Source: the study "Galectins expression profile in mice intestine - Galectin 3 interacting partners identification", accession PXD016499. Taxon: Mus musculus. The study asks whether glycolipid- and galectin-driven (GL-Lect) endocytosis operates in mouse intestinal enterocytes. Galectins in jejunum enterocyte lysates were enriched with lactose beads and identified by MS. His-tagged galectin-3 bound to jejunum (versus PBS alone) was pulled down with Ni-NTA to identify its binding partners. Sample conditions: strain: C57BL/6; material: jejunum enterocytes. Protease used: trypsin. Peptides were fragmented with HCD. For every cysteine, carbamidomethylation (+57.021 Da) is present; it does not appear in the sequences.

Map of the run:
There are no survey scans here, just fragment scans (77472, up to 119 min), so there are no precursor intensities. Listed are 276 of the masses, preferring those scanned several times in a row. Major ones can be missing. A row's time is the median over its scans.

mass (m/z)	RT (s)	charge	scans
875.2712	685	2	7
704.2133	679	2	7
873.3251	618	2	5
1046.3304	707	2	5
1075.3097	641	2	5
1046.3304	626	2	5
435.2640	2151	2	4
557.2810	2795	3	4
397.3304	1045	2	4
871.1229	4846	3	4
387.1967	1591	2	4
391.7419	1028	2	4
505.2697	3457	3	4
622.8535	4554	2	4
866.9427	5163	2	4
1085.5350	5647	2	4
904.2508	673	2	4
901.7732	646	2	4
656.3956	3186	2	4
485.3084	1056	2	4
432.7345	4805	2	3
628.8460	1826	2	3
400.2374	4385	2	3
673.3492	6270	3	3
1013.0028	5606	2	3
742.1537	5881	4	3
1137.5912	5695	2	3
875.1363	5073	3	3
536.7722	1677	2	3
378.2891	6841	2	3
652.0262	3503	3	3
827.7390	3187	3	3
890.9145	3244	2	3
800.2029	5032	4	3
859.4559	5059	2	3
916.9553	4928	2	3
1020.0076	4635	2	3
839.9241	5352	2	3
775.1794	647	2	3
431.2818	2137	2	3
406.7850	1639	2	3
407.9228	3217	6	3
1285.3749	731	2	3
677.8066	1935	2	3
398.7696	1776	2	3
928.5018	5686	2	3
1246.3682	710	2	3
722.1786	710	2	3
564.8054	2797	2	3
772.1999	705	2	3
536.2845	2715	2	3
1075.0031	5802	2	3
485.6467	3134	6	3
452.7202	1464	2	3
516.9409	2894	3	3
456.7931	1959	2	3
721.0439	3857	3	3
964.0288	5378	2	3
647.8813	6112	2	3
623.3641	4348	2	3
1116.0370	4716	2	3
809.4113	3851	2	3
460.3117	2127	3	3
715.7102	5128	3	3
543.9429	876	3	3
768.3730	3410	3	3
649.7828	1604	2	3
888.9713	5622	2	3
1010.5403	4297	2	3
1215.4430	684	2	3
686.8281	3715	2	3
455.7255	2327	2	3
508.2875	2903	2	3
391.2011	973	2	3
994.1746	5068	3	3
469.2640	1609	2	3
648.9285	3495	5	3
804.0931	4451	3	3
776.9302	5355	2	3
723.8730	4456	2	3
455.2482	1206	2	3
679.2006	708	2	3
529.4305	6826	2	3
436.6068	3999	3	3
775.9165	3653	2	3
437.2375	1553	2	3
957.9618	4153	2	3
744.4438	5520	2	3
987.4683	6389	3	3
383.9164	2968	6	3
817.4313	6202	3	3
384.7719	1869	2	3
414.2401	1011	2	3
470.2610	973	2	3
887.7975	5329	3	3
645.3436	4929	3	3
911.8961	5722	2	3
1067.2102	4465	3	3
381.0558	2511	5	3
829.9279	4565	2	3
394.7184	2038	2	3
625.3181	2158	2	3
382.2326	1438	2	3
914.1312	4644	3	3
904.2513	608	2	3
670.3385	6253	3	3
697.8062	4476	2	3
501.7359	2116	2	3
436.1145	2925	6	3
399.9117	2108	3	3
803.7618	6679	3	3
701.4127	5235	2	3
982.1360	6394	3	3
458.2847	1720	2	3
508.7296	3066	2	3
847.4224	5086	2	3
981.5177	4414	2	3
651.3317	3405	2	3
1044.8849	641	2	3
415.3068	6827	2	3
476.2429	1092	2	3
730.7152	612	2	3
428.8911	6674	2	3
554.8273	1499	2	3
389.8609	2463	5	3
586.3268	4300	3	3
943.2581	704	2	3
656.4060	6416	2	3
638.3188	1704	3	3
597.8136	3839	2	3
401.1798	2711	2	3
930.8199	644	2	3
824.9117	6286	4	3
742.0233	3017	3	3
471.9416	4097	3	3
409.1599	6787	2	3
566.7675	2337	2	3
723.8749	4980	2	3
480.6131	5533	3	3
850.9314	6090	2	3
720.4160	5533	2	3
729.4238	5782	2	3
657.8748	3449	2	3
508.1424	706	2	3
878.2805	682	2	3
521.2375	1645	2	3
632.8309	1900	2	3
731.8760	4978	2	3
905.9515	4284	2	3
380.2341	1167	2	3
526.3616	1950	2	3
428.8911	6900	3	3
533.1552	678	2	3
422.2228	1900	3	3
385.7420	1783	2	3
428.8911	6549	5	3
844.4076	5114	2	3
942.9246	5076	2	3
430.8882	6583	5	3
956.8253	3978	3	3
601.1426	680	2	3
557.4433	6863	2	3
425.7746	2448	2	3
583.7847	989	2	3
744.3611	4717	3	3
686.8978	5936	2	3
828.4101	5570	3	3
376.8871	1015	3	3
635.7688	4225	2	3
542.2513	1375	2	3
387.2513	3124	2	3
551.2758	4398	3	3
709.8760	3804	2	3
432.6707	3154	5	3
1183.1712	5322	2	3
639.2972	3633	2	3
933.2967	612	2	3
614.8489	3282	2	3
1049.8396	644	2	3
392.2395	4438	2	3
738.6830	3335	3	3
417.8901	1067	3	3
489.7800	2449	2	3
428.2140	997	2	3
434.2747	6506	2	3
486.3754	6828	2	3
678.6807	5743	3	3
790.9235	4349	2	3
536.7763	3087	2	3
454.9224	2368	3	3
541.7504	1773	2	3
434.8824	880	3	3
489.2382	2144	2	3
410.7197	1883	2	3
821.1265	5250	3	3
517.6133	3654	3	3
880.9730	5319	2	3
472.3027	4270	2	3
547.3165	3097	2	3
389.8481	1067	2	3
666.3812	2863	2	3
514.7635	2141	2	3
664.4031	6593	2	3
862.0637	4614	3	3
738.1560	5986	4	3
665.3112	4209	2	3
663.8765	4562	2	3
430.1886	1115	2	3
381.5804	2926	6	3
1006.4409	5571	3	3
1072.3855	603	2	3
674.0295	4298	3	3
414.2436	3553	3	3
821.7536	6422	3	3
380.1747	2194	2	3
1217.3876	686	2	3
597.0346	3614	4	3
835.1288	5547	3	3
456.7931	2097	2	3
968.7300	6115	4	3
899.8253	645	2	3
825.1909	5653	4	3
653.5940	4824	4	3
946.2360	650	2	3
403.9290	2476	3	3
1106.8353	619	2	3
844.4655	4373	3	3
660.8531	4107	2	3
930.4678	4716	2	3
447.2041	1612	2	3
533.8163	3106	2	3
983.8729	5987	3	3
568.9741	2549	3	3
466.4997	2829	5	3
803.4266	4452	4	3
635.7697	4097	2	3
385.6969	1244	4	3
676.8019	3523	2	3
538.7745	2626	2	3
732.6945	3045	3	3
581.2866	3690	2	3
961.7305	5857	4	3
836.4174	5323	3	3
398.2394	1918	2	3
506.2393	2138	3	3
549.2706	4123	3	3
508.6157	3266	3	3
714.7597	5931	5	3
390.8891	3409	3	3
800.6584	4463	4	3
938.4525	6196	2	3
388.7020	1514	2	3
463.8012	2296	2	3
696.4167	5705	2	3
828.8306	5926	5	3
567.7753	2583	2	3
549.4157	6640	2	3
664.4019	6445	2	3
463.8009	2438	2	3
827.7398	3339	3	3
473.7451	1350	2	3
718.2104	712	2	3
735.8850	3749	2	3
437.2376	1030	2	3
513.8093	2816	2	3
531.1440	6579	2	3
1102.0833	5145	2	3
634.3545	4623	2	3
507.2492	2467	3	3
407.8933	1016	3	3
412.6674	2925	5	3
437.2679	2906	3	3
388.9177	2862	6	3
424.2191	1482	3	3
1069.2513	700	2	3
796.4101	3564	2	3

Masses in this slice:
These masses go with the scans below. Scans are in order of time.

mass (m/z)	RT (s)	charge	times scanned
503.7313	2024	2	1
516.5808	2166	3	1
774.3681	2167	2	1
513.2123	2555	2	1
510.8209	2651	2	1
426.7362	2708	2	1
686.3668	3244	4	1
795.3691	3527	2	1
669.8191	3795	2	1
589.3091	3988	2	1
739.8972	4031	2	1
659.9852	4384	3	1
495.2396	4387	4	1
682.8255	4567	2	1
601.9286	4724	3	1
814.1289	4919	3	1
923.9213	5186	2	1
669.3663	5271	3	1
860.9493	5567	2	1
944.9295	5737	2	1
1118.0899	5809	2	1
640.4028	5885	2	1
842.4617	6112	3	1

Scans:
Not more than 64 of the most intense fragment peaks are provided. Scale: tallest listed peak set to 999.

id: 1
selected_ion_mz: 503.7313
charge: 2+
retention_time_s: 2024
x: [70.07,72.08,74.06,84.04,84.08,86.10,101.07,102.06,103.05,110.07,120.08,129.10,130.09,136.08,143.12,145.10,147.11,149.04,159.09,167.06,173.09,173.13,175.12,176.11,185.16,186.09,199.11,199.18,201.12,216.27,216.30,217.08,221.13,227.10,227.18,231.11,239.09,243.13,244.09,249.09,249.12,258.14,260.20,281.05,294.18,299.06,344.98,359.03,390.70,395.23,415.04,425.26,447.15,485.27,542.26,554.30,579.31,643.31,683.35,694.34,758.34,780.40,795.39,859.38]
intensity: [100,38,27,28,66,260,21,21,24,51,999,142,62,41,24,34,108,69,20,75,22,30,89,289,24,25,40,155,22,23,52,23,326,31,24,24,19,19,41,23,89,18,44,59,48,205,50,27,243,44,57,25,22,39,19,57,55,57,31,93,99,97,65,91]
Sequence: FTDTM[Oxidation]TFK - very strong, 99%
Fragment ions: 120.08 = imm(F) | 221.13 = a2 | 129.10 = y1-18 | 147.11 = y1 | 758.34 = y6 | 694.34 = y6-64 | 859.38 = y7 | 249.12 = b2 | 84.08 = imm(K-17) | 795.39 = y7-64 | 130.09 = y1-17 | 643.31 = y5 | 579.31 = y5-64 | 294.18 = y2 | 395.23 = y3 | 74.06 = imm(T) | 231.11 = b2-18 | 542.26 = y4
Likely interfering peptide: LLPEEHLR (2+, m/z 503.79): 175.12 = y1 | 227.18 = b2 | 425.26 = y3 | 554.30 = y4 | 683.35 = y5 | 780.40 = y6

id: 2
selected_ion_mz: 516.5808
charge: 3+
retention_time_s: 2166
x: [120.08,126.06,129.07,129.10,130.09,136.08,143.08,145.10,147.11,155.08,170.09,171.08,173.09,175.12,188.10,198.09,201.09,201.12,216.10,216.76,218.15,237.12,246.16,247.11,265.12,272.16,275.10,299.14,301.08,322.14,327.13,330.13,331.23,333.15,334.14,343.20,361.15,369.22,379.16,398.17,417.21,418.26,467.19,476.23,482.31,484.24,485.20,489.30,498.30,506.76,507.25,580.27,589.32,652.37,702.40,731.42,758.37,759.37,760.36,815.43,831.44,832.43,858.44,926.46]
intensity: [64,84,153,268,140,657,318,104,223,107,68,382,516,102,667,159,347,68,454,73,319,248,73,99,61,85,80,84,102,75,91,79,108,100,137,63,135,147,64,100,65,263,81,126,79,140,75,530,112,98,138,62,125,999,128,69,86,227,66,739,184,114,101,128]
Sequence: AEAEQSILYAHCR - weak, 60%; or anything else - weak, 40%
Fragment ions: 136.08 = imm(Y) | 173.09 = a2 | 201.09 = b2 | 175.12 = y1

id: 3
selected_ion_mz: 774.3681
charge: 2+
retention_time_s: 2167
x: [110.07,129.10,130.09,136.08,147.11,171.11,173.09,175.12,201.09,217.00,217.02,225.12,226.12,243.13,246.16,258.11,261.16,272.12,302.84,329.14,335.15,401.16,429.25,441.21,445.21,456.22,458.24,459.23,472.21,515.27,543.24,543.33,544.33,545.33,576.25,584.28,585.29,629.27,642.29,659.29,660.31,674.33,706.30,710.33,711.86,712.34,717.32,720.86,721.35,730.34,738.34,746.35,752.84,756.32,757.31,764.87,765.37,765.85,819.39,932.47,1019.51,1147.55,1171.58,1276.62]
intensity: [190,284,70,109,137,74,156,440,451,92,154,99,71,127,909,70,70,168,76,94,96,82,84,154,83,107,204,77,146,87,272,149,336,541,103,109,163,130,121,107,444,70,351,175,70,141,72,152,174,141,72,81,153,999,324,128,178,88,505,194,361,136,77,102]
Sequence: AEAEQSILYAHCR - very strong, 99%
Fragment ions: 819.39 = y6 | 201.09 = b2 | 175.12 = y1 | 1019.51 = y8 | 706.30 = y5 | 543.24 = y4 | 932.47 = y7 | 110.07 = imm(H) | 765.37 = parent-18^2 | 272.12 = b3 | 173.09 = a2 | 472.21 = y3 | 730.34 = y12-17^2 | 1147.55 = y9 | 136.08 = imm(Y) | 1276.62 = y10 | 335.15 = y2 | 329.14 = internal AEQ | 765.85 = parent-17^2 | 401.16 = b4 | 674.33 = y11^2

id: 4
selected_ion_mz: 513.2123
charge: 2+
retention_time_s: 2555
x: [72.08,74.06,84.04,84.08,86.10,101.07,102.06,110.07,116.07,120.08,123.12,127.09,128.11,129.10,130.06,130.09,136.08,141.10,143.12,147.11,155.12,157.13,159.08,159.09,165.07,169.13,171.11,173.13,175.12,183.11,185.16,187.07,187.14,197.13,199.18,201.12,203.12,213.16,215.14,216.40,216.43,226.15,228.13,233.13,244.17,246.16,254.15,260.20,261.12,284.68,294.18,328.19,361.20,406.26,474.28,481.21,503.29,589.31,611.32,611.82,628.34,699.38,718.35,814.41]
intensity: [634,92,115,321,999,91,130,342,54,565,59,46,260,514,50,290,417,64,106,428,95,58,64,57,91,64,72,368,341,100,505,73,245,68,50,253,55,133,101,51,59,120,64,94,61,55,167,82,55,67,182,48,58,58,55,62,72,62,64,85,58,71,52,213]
Sequence: M[Oxidation]CEDLWR - very strong, 99%
Fragment ions: 86.10 = imm(L/I) | 175.12 = y1 | 102.06 = imm(E) | 84.04 = imm(E-18) | 589.31 = y4 | 481.21 = parent-64^2 | 361.20 = y2 | 159.09 = imm(W) | 474.28 = y3 | 718.35 = y5

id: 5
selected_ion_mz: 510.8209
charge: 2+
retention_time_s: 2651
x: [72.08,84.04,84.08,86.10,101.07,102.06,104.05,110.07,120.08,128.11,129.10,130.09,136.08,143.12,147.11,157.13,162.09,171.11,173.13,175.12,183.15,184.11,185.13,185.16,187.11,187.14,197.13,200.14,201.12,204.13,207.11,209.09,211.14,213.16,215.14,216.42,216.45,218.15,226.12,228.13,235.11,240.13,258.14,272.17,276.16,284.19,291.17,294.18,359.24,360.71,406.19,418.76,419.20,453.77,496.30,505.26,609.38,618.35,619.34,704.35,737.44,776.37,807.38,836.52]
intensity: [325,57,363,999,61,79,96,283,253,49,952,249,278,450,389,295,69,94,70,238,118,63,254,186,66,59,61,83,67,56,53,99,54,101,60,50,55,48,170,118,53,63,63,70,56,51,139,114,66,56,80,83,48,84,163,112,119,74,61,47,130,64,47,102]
Sequence: ALVQLHLAR - very strong, 99%
Fragment ions: 86.10 = imm(L/I) | 72.08 = imm(V) | 157.13 = a2 | 110.07 = imm(H) | 185.13 = b2 | 175.12 = y1 | 496.30 = y4 | 737.44 = y6 | 609.38 = y5 | 836.52 = y7 | 418.76 = y7^2 | 359.24 = y3 | 101.07 = imm(Q) | 84.04 = imm(Q-17) | 360.71 = y6-17^2 | 284.19 = b3
Likely interfering peptide: DKPLKDVIIVDSGK (3+, m/z 509.63): 147.11 = y1 | 204.13 = y2 | 291.17 = y3 | 406.19 = y4 | 505.26 = y5 | 618.35 = y6

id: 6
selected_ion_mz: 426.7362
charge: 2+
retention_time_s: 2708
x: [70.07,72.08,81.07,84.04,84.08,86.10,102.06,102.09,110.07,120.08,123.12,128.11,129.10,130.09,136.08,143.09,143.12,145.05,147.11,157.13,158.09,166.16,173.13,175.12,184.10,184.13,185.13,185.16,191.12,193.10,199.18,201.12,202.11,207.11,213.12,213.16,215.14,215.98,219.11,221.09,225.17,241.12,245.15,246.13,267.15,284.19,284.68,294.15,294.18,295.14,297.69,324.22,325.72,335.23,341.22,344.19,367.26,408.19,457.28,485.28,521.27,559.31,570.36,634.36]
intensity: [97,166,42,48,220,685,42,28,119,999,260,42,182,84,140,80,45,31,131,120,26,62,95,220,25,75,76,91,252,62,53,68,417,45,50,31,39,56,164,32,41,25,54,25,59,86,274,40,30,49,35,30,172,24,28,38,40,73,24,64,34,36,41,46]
Sequence: FALINM[Oxidation]K - very strong, 99%
Fragment ions: 120.08 = imm(F) | 86.10 = imm(L/I) | 191.12 = a2 | 84.08 = imm(K-17) | 129.10 = y1-18 | 219.11 = b2 | 147.11 = y1 | 130.09 = y1-17 | 408.19 = y3 | 634.36 = y5 | 570.36 = y5-64 | 294.15 = y2 | 344.19 = y3-64 | 521.27 = y4 | 341.22 = internal LIN | 457.28 = y4-64

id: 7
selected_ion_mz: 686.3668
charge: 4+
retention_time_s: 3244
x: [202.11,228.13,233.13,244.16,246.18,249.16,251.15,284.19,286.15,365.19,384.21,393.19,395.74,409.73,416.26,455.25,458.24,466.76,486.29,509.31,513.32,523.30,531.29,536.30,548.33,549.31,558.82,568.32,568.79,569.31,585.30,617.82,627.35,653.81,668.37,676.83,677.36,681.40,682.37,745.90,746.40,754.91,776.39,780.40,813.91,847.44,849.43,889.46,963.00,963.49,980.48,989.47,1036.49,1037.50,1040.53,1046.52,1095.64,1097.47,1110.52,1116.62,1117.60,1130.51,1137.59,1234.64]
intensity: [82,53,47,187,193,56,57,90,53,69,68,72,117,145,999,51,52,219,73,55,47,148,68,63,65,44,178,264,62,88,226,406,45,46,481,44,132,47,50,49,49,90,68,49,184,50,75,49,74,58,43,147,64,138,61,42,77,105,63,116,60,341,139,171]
Sequence: RKPADLHNLAPGTHPPFLTFNGDVK - strong, 90%
Fragment ions: 617.82 = y11^2 | 568.32 = b5 | 466.76 = b8^2 | 246.18 = y2 | 813.91 = y15^2 | 558.82 = b10^2 | 1234.64 = y11 | 523.30 = b9^2 | 409.73 = b7^2 | 1137.59 = y10 | 677.36 = b13-18^2 | 1116.62 = b10 | 754.91 = b14^2 | 849.43 = y16^2 | 963.00 = y18^2 | 393.19 = internal PGTH | 365.19 = internal LHN | 1040.53 = y9 | 458.24 = b8-17^2 | 746.40 = b14-17^2 | 780.40 = y7 | 745.90 = b14-18^2 | 681.40 = b6 | 627.35 = b12-17^2

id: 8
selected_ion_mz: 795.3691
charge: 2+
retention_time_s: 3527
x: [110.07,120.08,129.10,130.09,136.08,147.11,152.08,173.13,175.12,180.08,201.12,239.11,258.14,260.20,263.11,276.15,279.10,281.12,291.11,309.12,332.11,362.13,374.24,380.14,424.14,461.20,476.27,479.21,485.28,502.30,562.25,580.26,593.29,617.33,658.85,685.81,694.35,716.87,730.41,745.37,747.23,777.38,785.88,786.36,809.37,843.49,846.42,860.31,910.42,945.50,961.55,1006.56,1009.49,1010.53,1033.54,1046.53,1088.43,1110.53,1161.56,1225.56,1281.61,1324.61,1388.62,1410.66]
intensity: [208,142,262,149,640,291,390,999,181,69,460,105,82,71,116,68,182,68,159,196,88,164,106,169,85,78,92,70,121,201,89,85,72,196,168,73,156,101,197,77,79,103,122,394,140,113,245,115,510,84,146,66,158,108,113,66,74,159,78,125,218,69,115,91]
Sequence: [Acetyl]-HEDCYILDQGGLK - strong, 85%; or anything else - very weak, 15%
Fragment ions: 136.08 = imm(Y) | 786.36 = parent-18^2 | 152.08 = a1 | 147.11 = y1 | 129.10 = y1-18 | 1281.61 = y11 | 110.07 = imm(H) | 502.30 = y5 | 730.41 = y7 | 309.12 = b2 | 617.33 = y6 | 291.11 = b2-18 | 130.09 = y1-17 | 485.28 = y5-17 | 860.31 = b6 | 843.49 = y8 | 374.24 = y4 | 1410.66 = y12 | 424.14 = b3 | 747.23 = b5 | 1088.43 = b8 | 260.20 = y2 | 180.08 = b1 | 281.12 = a2 | 1006.56 = y9

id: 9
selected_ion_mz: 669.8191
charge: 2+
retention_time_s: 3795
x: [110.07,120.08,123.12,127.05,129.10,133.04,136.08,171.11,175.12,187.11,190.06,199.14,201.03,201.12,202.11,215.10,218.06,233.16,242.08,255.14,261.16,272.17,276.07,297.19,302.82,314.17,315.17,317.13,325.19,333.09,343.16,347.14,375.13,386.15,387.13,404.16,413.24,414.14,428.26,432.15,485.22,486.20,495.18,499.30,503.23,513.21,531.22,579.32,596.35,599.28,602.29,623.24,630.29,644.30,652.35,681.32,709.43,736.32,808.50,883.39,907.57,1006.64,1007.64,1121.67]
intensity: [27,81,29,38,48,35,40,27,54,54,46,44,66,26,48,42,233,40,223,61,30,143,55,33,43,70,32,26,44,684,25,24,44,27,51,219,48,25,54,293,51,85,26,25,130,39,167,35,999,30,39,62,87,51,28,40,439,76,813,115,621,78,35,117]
Sequence: LGDGLFLQCCR - strong, 90%
Fragment ions: 883.39 = y6 | 120.08 = imm(F) | 736.32 = y5 | 623.24 = y4 | 175.12 = y1 | 133.04 = imm(C(cam)) | 315.17 = a4 | 171.11 = b2 | 495.18 = y3 | 343.16 = b4

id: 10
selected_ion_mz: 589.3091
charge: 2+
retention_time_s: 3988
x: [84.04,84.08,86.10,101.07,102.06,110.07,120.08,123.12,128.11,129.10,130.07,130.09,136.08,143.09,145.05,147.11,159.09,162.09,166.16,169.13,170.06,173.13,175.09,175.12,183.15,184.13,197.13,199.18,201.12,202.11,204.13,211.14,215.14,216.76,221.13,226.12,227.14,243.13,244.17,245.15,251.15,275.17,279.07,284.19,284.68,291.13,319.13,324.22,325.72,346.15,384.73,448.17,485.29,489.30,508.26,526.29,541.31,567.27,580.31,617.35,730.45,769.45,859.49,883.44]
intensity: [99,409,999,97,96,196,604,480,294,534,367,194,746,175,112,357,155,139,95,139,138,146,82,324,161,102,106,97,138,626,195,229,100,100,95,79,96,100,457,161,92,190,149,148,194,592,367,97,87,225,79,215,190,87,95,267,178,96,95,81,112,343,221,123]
Sequence: [Delta:H(2)C(2)]-YEELQTLAGK - strong, 85%; or anything else - very weak, 15%
Fragment ions: 86.10 = imm(L/I) | 136.08 = imm(Y) | 291.13 = a2 | 129.10 = y1-18 | 84.08 = imm(K-17) | 319.13 = b2 | 147.11 = y1 | 859.49 = y8 | 448.17 = b3 | 204.13 = y2 | 130.09 = y1-17 | 275.17 = y3 | 162.09 = a1 | 730.45 = y7 | 84.04 = imm(E-18) | 101.07 = imm(Q) | 102.06 = imm(E) | 580.31 = parent-18^2 | 489.30 = y5

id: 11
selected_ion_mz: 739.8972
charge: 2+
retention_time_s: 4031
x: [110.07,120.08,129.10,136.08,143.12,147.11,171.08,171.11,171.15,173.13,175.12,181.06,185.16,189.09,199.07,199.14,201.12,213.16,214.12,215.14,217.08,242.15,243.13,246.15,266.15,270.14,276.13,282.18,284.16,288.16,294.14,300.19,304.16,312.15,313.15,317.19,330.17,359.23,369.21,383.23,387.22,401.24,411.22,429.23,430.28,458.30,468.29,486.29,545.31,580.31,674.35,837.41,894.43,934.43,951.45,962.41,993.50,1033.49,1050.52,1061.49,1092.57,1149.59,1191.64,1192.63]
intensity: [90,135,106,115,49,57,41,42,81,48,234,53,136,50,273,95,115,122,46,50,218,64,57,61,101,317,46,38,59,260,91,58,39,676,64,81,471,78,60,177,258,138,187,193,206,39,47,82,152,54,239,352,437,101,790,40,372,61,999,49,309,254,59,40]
Sequence: SSLVVVGQEYLER - very strong, 98%
Fragment ions: 894.43 = y7 | 993.50 = y8 | 837.41 = y6 | 270.14 = b3-18 | 1092.57 = y9 | 288.16 = b3 | 387.22 = b4 | 175.12 = y1 | 136.08 = imm(Y) | 486.29 = b5 | 359.23 = a4 | 369.21 = b4-18 | 1191.64 = y10 | 300.19 = internal SLV | 580.31 = y4 | 468.29 = b5-18 | 458.30 = a5 | 304.16 = y2 | 282.18 = internal SLV-18

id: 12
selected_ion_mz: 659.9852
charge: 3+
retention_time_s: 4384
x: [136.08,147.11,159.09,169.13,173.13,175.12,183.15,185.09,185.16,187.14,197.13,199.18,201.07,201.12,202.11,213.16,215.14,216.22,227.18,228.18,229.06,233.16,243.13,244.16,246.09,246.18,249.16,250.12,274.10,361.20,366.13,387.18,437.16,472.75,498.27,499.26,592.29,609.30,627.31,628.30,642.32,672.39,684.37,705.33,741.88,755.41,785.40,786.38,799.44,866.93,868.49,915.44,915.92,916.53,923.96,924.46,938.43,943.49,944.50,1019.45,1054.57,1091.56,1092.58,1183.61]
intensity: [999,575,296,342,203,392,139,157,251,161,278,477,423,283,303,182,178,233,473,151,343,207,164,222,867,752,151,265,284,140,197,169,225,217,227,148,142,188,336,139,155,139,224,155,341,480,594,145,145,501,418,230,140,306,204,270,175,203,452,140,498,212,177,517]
Sequence: MNYSDAIEWLKEHDVK - very strong, 99%
Fragment ions: 136.08 = imm(Y) | 246.09 = b2 | 246.18 = y2 | 785.40 = y13^2 | 147.11 = y1 | 1183.61 = y9 | 866.93 = y14^2 | 1054.57 = y8 | 755.41 = y6 | 868.49 = y7 | 229.06 = b2-17 | 741.88 = y12^2 | 627.31 = y5 | 159.09 = imm(W) | 274.10 = internal SDA | 924.46 = y15^2 iso1 | 915.44 = y15-17^2 | 498.27 = y4 | 437.16 = internal YSDA | 684.37 = y11^2 | 923.96 = y15^2 | 366.13 = internal YSD | 609.30 = y5-18 | 215.14 = internal IE-28 | 387.18 = internal SDAI | 243.13 = internal IE

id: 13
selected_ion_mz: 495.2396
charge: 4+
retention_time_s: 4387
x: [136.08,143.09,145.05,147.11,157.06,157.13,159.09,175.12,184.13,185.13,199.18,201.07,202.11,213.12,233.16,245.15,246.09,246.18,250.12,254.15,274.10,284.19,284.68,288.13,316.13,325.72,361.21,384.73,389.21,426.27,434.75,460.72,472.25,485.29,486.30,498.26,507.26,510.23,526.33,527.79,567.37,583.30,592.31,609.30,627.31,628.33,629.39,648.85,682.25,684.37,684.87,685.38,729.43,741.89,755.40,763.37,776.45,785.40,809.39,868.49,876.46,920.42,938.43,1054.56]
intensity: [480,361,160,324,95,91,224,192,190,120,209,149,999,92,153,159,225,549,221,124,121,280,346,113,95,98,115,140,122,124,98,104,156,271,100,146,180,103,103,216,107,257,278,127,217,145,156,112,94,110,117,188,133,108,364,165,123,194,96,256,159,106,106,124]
The same neutral mass as scan 12, at another charge and at about the same time. Shared peaks include scan 12's y4, y5, y6, y7, y8, y11^2, y12^2 and y13^2.
Sequence: MNYSDAIEWLKEHDVK - very strong, 99%
Fragment ions: 246.18 = y2 | 136.08 = imm(Y) | 755.40 = y6 | 147.11 = y1 | 592.31 = y9^2 | 583.30 = y9-18^2 | 868.49 = y7 | 246.09 = b2 | 159.09 = imm(W) | 627.31 = y5 | 527.79 = y8^2 | 785.40 = y13^2 | 498.26 = y4 | 609.30 = y5-18 | 1054.56 = y8 | 274.10 = internal SDA | 684.87 = y11^2 iso1 | 361.21 = y3 | 648.85 = y10^2 | 684.37 = y11^2 | 741.89 = y12^2 | 434.75 = y7^2 | 682.25 = b6

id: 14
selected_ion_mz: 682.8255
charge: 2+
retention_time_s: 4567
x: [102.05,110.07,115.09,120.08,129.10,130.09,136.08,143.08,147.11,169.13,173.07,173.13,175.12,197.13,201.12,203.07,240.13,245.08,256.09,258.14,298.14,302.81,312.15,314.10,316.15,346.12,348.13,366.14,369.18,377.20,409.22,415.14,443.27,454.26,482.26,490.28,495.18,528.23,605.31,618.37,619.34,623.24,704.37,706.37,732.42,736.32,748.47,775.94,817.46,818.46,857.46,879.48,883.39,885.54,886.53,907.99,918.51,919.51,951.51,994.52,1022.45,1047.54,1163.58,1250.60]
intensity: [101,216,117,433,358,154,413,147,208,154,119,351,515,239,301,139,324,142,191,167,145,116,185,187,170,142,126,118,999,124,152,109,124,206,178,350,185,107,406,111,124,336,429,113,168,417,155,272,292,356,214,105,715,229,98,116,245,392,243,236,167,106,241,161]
Compared with scan 9, this peptide measures about 26.01 Da heavier. The peaks in common include that scan's y1, y3, y4, y5 and y6. Shifted by that mass: that scan's b2 to 197.13, b4 to 369.18.
Sequence: [Delta:H(2)C(2)]-LGDGLFLQCCR - strong, 90%
Fragment ions: 369.18 = b4 | 883.39 = y6 | 175.12 = y1 | 120.08 = imm(F) | 736.32 = y5 | 623.24 = y4 | 197.13 = b2 | 454.26 = a5 | 312.15 = b3 | 495.18 = y3 | 482.26 = b5 | 169.13 = a2

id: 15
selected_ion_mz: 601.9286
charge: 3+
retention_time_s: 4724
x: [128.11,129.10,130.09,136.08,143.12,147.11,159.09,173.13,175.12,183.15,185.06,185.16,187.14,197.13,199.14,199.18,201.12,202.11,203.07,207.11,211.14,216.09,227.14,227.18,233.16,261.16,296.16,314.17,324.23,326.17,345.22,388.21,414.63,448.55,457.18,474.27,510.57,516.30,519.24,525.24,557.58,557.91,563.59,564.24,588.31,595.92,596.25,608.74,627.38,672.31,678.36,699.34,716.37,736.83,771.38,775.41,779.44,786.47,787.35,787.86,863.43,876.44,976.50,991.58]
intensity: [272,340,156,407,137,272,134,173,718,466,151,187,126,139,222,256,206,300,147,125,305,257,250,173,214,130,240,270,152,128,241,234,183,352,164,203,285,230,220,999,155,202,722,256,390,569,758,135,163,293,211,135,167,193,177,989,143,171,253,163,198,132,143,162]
Sequence: DDTESLEIFQNEVAR, carrying a calcium ion in place of two protons (+37.947 Da) at an undetermined site - strong, 90%
Fragment ions: 525.24 = y13^3 | 596.25 = parent-17^3 | 563.59 = y14^3 | 175.12 = y1 | 595.92 = parent-18^3 | 588.31 = y5 | 672.31 = y11^2 | 787.35 = y13^2 | 345.22 = y3 | 474.27 = y4 | 863.43 = y7 | 736.83 = y12^2 | 716.37 = y6 | 203.07 = a2 | 976.50 = y8 | 699.34 = y6-17

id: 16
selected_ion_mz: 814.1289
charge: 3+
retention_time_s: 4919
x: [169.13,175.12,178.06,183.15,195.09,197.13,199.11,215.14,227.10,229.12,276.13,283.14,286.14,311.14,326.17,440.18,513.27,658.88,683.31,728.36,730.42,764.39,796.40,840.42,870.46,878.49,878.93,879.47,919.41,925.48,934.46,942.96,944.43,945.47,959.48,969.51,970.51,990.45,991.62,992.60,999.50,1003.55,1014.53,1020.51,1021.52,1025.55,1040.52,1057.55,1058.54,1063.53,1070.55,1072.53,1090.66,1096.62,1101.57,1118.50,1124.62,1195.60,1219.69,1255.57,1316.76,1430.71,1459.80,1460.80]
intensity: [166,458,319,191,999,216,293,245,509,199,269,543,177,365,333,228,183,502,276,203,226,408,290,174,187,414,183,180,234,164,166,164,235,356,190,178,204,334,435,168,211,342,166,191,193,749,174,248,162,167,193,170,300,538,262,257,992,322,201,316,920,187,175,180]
Sequence: NATGPRPALFVPEVSFELLVKR - strong, 90%
Fragment ions: 1124.62 = b11 | 1316.76 = y11 | 1025.55 = b10 | 1096.62 = a11 | 658.88 = y11^2 | 175.12 = y1 | 878.49 = b9 | 326.17 = internal VPE | 1090.66 = y9 | 513.27 = b10^2
Likely interfering peptide: GHPEPLDLHLGM[Oxidation]FLPTLLHQATEEQQER (4+, m/z 813.91): 195.09 = b2 | 919.41 = y7 | 990.45 = y8 | 1118.50 = y9 | 1255.57 = y10

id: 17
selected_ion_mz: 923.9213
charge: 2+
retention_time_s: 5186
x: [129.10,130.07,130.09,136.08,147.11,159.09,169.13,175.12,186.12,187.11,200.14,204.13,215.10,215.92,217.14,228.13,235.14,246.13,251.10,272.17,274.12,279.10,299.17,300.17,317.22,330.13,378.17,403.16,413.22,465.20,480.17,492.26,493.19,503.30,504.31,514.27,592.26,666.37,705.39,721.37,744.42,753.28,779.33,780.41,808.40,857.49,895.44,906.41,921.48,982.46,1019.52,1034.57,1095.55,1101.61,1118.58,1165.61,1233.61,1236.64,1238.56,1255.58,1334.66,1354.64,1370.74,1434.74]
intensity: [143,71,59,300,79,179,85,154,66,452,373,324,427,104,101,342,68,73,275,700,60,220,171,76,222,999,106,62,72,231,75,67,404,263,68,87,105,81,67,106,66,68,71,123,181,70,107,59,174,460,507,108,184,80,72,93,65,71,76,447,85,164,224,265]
Sequence: DVDYVCISDNYWLGK - very strong, 99%
Fragment ions: 330.13 = b3 | 982.46 = y8 | 187.11 = a2 | 1255.58 = y10 | 215.10 = b2 | 493.19 = b4 | 204.13 = y2 | 136.08 = imm(Y) | 251.10 = internal DY-28 | 503.30 = y4 | 465.20 = a4 | 317.22 = y3 | 279.10 = internal DY | 1095.55 = y9 | 159.09 = imm(W) | 1354.64 = y11 | 129.10 = y1-18 | 780.41 = y6 | 895.44 = y7 | 378.17 = internal VDY | 592.26 = b5 | 147.11 = y1 | 1238.56 = y10-17 | 300.17 = internal WL | 246.13 = internal CI-28 | 186.12 = y2-18 | 274.12 = internal CI | 130.09 = y1-17
Likely interfering peptide: NIANPTAMLLSATNM[Oxidation]LR (2+, m/z 923.98): 175.12 = y1 | 228.13 = b2 | 299.17 = b3 | 413.22 = b4 | 721.37 = y6 | 808.40 = y7 | 921.48 = y8 | 1165.61 = y10 | 1236.64 = y11 | 1434.74 = y13

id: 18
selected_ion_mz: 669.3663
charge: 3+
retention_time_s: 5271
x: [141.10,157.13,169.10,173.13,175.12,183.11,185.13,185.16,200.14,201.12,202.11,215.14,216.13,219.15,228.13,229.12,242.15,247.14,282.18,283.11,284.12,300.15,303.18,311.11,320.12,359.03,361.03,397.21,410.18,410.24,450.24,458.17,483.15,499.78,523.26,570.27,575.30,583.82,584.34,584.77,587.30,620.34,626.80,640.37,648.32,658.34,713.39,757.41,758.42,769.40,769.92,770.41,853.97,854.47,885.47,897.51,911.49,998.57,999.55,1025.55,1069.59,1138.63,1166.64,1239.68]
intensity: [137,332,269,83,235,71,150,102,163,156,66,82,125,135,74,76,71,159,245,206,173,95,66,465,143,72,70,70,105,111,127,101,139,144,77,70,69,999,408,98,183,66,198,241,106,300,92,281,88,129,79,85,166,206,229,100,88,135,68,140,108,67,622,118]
Sequence: ALDPALWTIQKVFYQGR - very strong, 99%
Fragment ions: 157.13 = a2 | 175.12 = y1 | 854.47 = y14^2 iso1 | 853.97 = y14^2 | 185.13 = b2 | 1025.55 = y8 | 769.40 = y6 | 1239.68 = y10 | 897.51 = y7 | 300.15 = b3 | 713.39 = y11^2 | 911.49 = y15^2 | 769.92 = y12^2 | 523.26 = y4 | 397.21 = b4 | 1138.63 = y9 | 620.34 = y10^2

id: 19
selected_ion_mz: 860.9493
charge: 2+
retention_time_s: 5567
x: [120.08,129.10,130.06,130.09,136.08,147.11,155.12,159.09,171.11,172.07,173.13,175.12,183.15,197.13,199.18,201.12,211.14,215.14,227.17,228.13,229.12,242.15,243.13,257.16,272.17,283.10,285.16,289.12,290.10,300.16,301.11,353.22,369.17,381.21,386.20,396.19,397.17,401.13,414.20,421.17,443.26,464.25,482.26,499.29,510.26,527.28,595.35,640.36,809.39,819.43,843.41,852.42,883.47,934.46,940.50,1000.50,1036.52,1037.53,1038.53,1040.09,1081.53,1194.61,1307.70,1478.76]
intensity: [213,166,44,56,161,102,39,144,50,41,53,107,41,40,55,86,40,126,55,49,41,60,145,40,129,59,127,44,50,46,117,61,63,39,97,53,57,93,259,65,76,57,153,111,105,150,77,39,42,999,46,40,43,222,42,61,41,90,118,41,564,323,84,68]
Sequence: IEGNLIFDPSSYLPR - very strong, 99%
Fragment ions: 819.43 = y7 | 1081.53 = y9 | 1194.61 = y10 | 414.20 = b4 | 934.46 = y8 | 120.08 = imm(F) | 136.08 = imm(Y) | 527.28 = b5 | 243.13 = b2 | 272.17 = y2 | 285.16 = internal GNL | 215.14 = a2 | 301.11 = internal EGN | 499.29 = a5 | 175.12 = y1 | 510.26 = b5-17 | 386.20 = a4 | 1307.70 = y11 | 1478.76 = y13 | 283.10 = internal EGN-18 | 397.17 = b4-17 | 227.17 = internal LI | 199.18 = internal LI-28 | 396.19 = b4-18 | 228.13 = internal NL | 300.16 = b3 | 183.15 = internal LP-28 | 172.07 = internal GN | 211.14 = internal LP | 852.42 = parent-17^2 | 640.36 = b6

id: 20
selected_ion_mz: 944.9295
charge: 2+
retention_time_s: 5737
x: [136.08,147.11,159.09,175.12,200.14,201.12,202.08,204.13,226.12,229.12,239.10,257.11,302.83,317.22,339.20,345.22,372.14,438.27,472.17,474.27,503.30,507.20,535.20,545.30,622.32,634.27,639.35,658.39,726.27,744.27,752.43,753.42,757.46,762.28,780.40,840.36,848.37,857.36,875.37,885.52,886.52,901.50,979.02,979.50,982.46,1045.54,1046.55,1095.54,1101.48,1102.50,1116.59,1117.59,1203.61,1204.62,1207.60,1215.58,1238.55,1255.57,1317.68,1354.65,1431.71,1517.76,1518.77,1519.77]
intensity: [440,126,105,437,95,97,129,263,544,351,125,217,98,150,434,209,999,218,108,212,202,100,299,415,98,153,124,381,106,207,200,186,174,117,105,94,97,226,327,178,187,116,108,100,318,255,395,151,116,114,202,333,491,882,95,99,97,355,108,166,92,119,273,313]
Relative to scan 17, the neutral mass is about 42.02 Da heavier. Recurring here: that scan's y2, y3, y4, y6, y8, y9, y10 and y11. Moved by the same mass: scan 17's b2 to 257.11, b3 to 372.14, b4 to 535.20, b5 to 634.27.
Sequence: [Acetyl]-DVDYVCISDNYWLGK - moderate, 80%; or anything else - very weak, 20%
Fragment ions: 372.14 = b3 | 136.08 = imm(Y) | 1255.57 = y10 | 229.12 = a2 | 982.46 = y8 | 535.20 = b4 | 204.13 = y2 | 257.11 = b2 | 503.30 = y4 | 1354.65 = y11 | 634.27 = b5 | 1095.54 = y9 | 317.22 = y3 | 147.11 = y1 | 239.10 = b2-18 | 780.40 = y6 | 159.09 = imm(W) | 507.20 = a4 | 1238.55 = y10-17

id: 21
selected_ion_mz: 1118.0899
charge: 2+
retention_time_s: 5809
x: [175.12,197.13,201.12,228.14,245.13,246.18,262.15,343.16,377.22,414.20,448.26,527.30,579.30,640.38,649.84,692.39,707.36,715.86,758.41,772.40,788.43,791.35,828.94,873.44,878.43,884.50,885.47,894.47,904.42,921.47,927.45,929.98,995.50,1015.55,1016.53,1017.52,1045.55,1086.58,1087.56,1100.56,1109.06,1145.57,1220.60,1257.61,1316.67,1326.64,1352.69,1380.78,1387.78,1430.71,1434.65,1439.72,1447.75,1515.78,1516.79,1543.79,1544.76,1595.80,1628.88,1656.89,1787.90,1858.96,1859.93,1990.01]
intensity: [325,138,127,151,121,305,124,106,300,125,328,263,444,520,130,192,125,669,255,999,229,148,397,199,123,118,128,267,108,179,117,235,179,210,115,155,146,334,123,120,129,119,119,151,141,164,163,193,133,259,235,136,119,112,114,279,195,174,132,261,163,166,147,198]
Sequence: IRQELPFMATENIIMAMVK - very strong, 99%
Fragment ions: 772.40 = b13^2 | 715.86 = b12^2 | 640.38 = b5 | 579.30 = y5 | 828.94 = b14^2 | 1086.58 = b9 | 448.26 = y4 | 246.18 = y2 | 377.22 = y3 | 1543.79 = b13 | 894.47 = b15^2 | 527.30 = b4 | 1656.89 = b14 | 1430.71 = b12 | 929.98 = b16^2 | 788.43 = y7-17 | 1015.55 = b8 | 1990.01 = b17 | 692.39 = y6 | 995.50 = b17^2 | 921.47 = b16-17^2 | 1595.80 = y14 | 1858.96 = b16 | 1787.90 = b15 | 228.14 = internal NI | 1316.67 = b11 | 1628.88 = a14 | 649.84 = b11-18^2 | 885.47 = b15-18^2 | 245.13 = internal PF | 884.50 = b7

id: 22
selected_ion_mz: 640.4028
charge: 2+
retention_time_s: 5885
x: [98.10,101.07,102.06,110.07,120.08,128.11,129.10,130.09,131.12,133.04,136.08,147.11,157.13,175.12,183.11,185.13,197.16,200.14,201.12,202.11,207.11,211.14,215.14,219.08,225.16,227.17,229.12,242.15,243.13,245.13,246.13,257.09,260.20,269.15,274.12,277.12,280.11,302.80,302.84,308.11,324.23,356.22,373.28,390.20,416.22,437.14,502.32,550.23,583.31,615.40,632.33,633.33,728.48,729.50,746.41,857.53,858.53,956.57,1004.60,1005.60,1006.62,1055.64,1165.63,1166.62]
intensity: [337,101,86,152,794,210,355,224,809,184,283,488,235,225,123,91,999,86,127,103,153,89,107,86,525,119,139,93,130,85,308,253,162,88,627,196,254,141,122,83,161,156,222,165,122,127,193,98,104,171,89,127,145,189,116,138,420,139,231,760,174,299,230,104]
Sequence: [Delta:H(2)C(2)]-VVVEQLNLLVK - very weak, 30%; or anything else - moderate, 70%
Fragment ions: 197.16 = a2 | 225.16 = b2 | 147.11 = y1 | 129.10 = y1-18 | 98.10 = a1 | 1055.64 = y9 | 130.09 = y1-17 | 324.23 = b3 | 956.57 = y8 | 101.07 = imm(Q) | 102.06 = imm(E)

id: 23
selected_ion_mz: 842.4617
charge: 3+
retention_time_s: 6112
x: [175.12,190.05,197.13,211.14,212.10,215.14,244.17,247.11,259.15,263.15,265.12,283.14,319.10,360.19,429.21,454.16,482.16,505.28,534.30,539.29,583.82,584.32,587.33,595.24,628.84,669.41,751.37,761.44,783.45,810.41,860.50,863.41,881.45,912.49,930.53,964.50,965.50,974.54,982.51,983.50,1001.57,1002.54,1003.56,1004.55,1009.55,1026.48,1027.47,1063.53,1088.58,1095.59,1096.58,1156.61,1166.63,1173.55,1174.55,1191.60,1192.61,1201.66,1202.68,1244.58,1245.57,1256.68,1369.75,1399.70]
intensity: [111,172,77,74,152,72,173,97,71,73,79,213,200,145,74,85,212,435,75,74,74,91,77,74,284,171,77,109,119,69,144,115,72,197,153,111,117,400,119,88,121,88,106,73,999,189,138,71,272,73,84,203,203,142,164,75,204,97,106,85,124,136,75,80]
Sequence: [Delta:H(2)C(2)]-VHLTGINVNPNALFPPVEFPAPR - weak, 50%; or anything else - weak, 50%
Fragment ions: 1009.55 = y9 | 505.28 = y9^2 | 974.54 = b9 | 628.84 = b12^2 | 283.14 = internal PNA | 1156.61 = y10 | 912.49 = y8 | 860.50 = b8 | 1256.68 = b12 | 175.12 = y1 | 761.44 = b7 | 584.32 = b11-18^2 | 587.33 = y5 | 534.30 = b5 | 1369.75 = b13 | 263.15 = b2

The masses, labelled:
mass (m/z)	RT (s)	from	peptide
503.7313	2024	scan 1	FTDTM[Oxidation]TFK
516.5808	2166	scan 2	AEAEQSILYAHCR (uncertain)
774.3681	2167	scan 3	AEAEQSILYAHCR
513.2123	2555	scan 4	M[Oxidation]CEDLWR
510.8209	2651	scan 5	ALVQLHLAR
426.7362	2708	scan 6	FALINM[Oxidation]K
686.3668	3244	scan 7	RKPADLHNLAPGTHPPFLTFNGDVK
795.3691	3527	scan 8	[Acetyl]-HEDCYILDQGGLK
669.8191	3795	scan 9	LGDGLFLQCCR
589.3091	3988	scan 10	[Delta:H(2)C(2)]-YEELQTLAGK
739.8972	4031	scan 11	SSLVVVGQEYLER
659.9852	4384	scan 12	MNYSDAIEWLKEHDVK
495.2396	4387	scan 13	MNYSDAIEWLKEHDVK
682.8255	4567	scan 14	[Delta:H(2)C(2)]-LGDGLFLQCCR
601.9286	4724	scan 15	DDTESLEIFQNEVAR with a calcium ion in place of two protons (+37.947 Da); the site is not settled
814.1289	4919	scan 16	NATGPRPALFVPEVSFELLVKR
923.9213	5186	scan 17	DVDYVCISDNYWLGK
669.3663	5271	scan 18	ALDPALWTIQKVFYQGR
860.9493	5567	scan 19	IEGNLIFDPSSYLPR
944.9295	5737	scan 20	[Acetyl]-DVDYVCISDNYWLGK (uncertain)
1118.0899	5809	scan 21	IRQELPFMATENIIMAMVK
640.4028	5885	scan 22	[Delta:H(2)C(2)]-VVVEQLNLLVK (only a guess)
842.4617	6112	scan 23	[Delta:H(2)C(2)]-VHLTGINVNPNALFPPVEFPAPR (uncertain)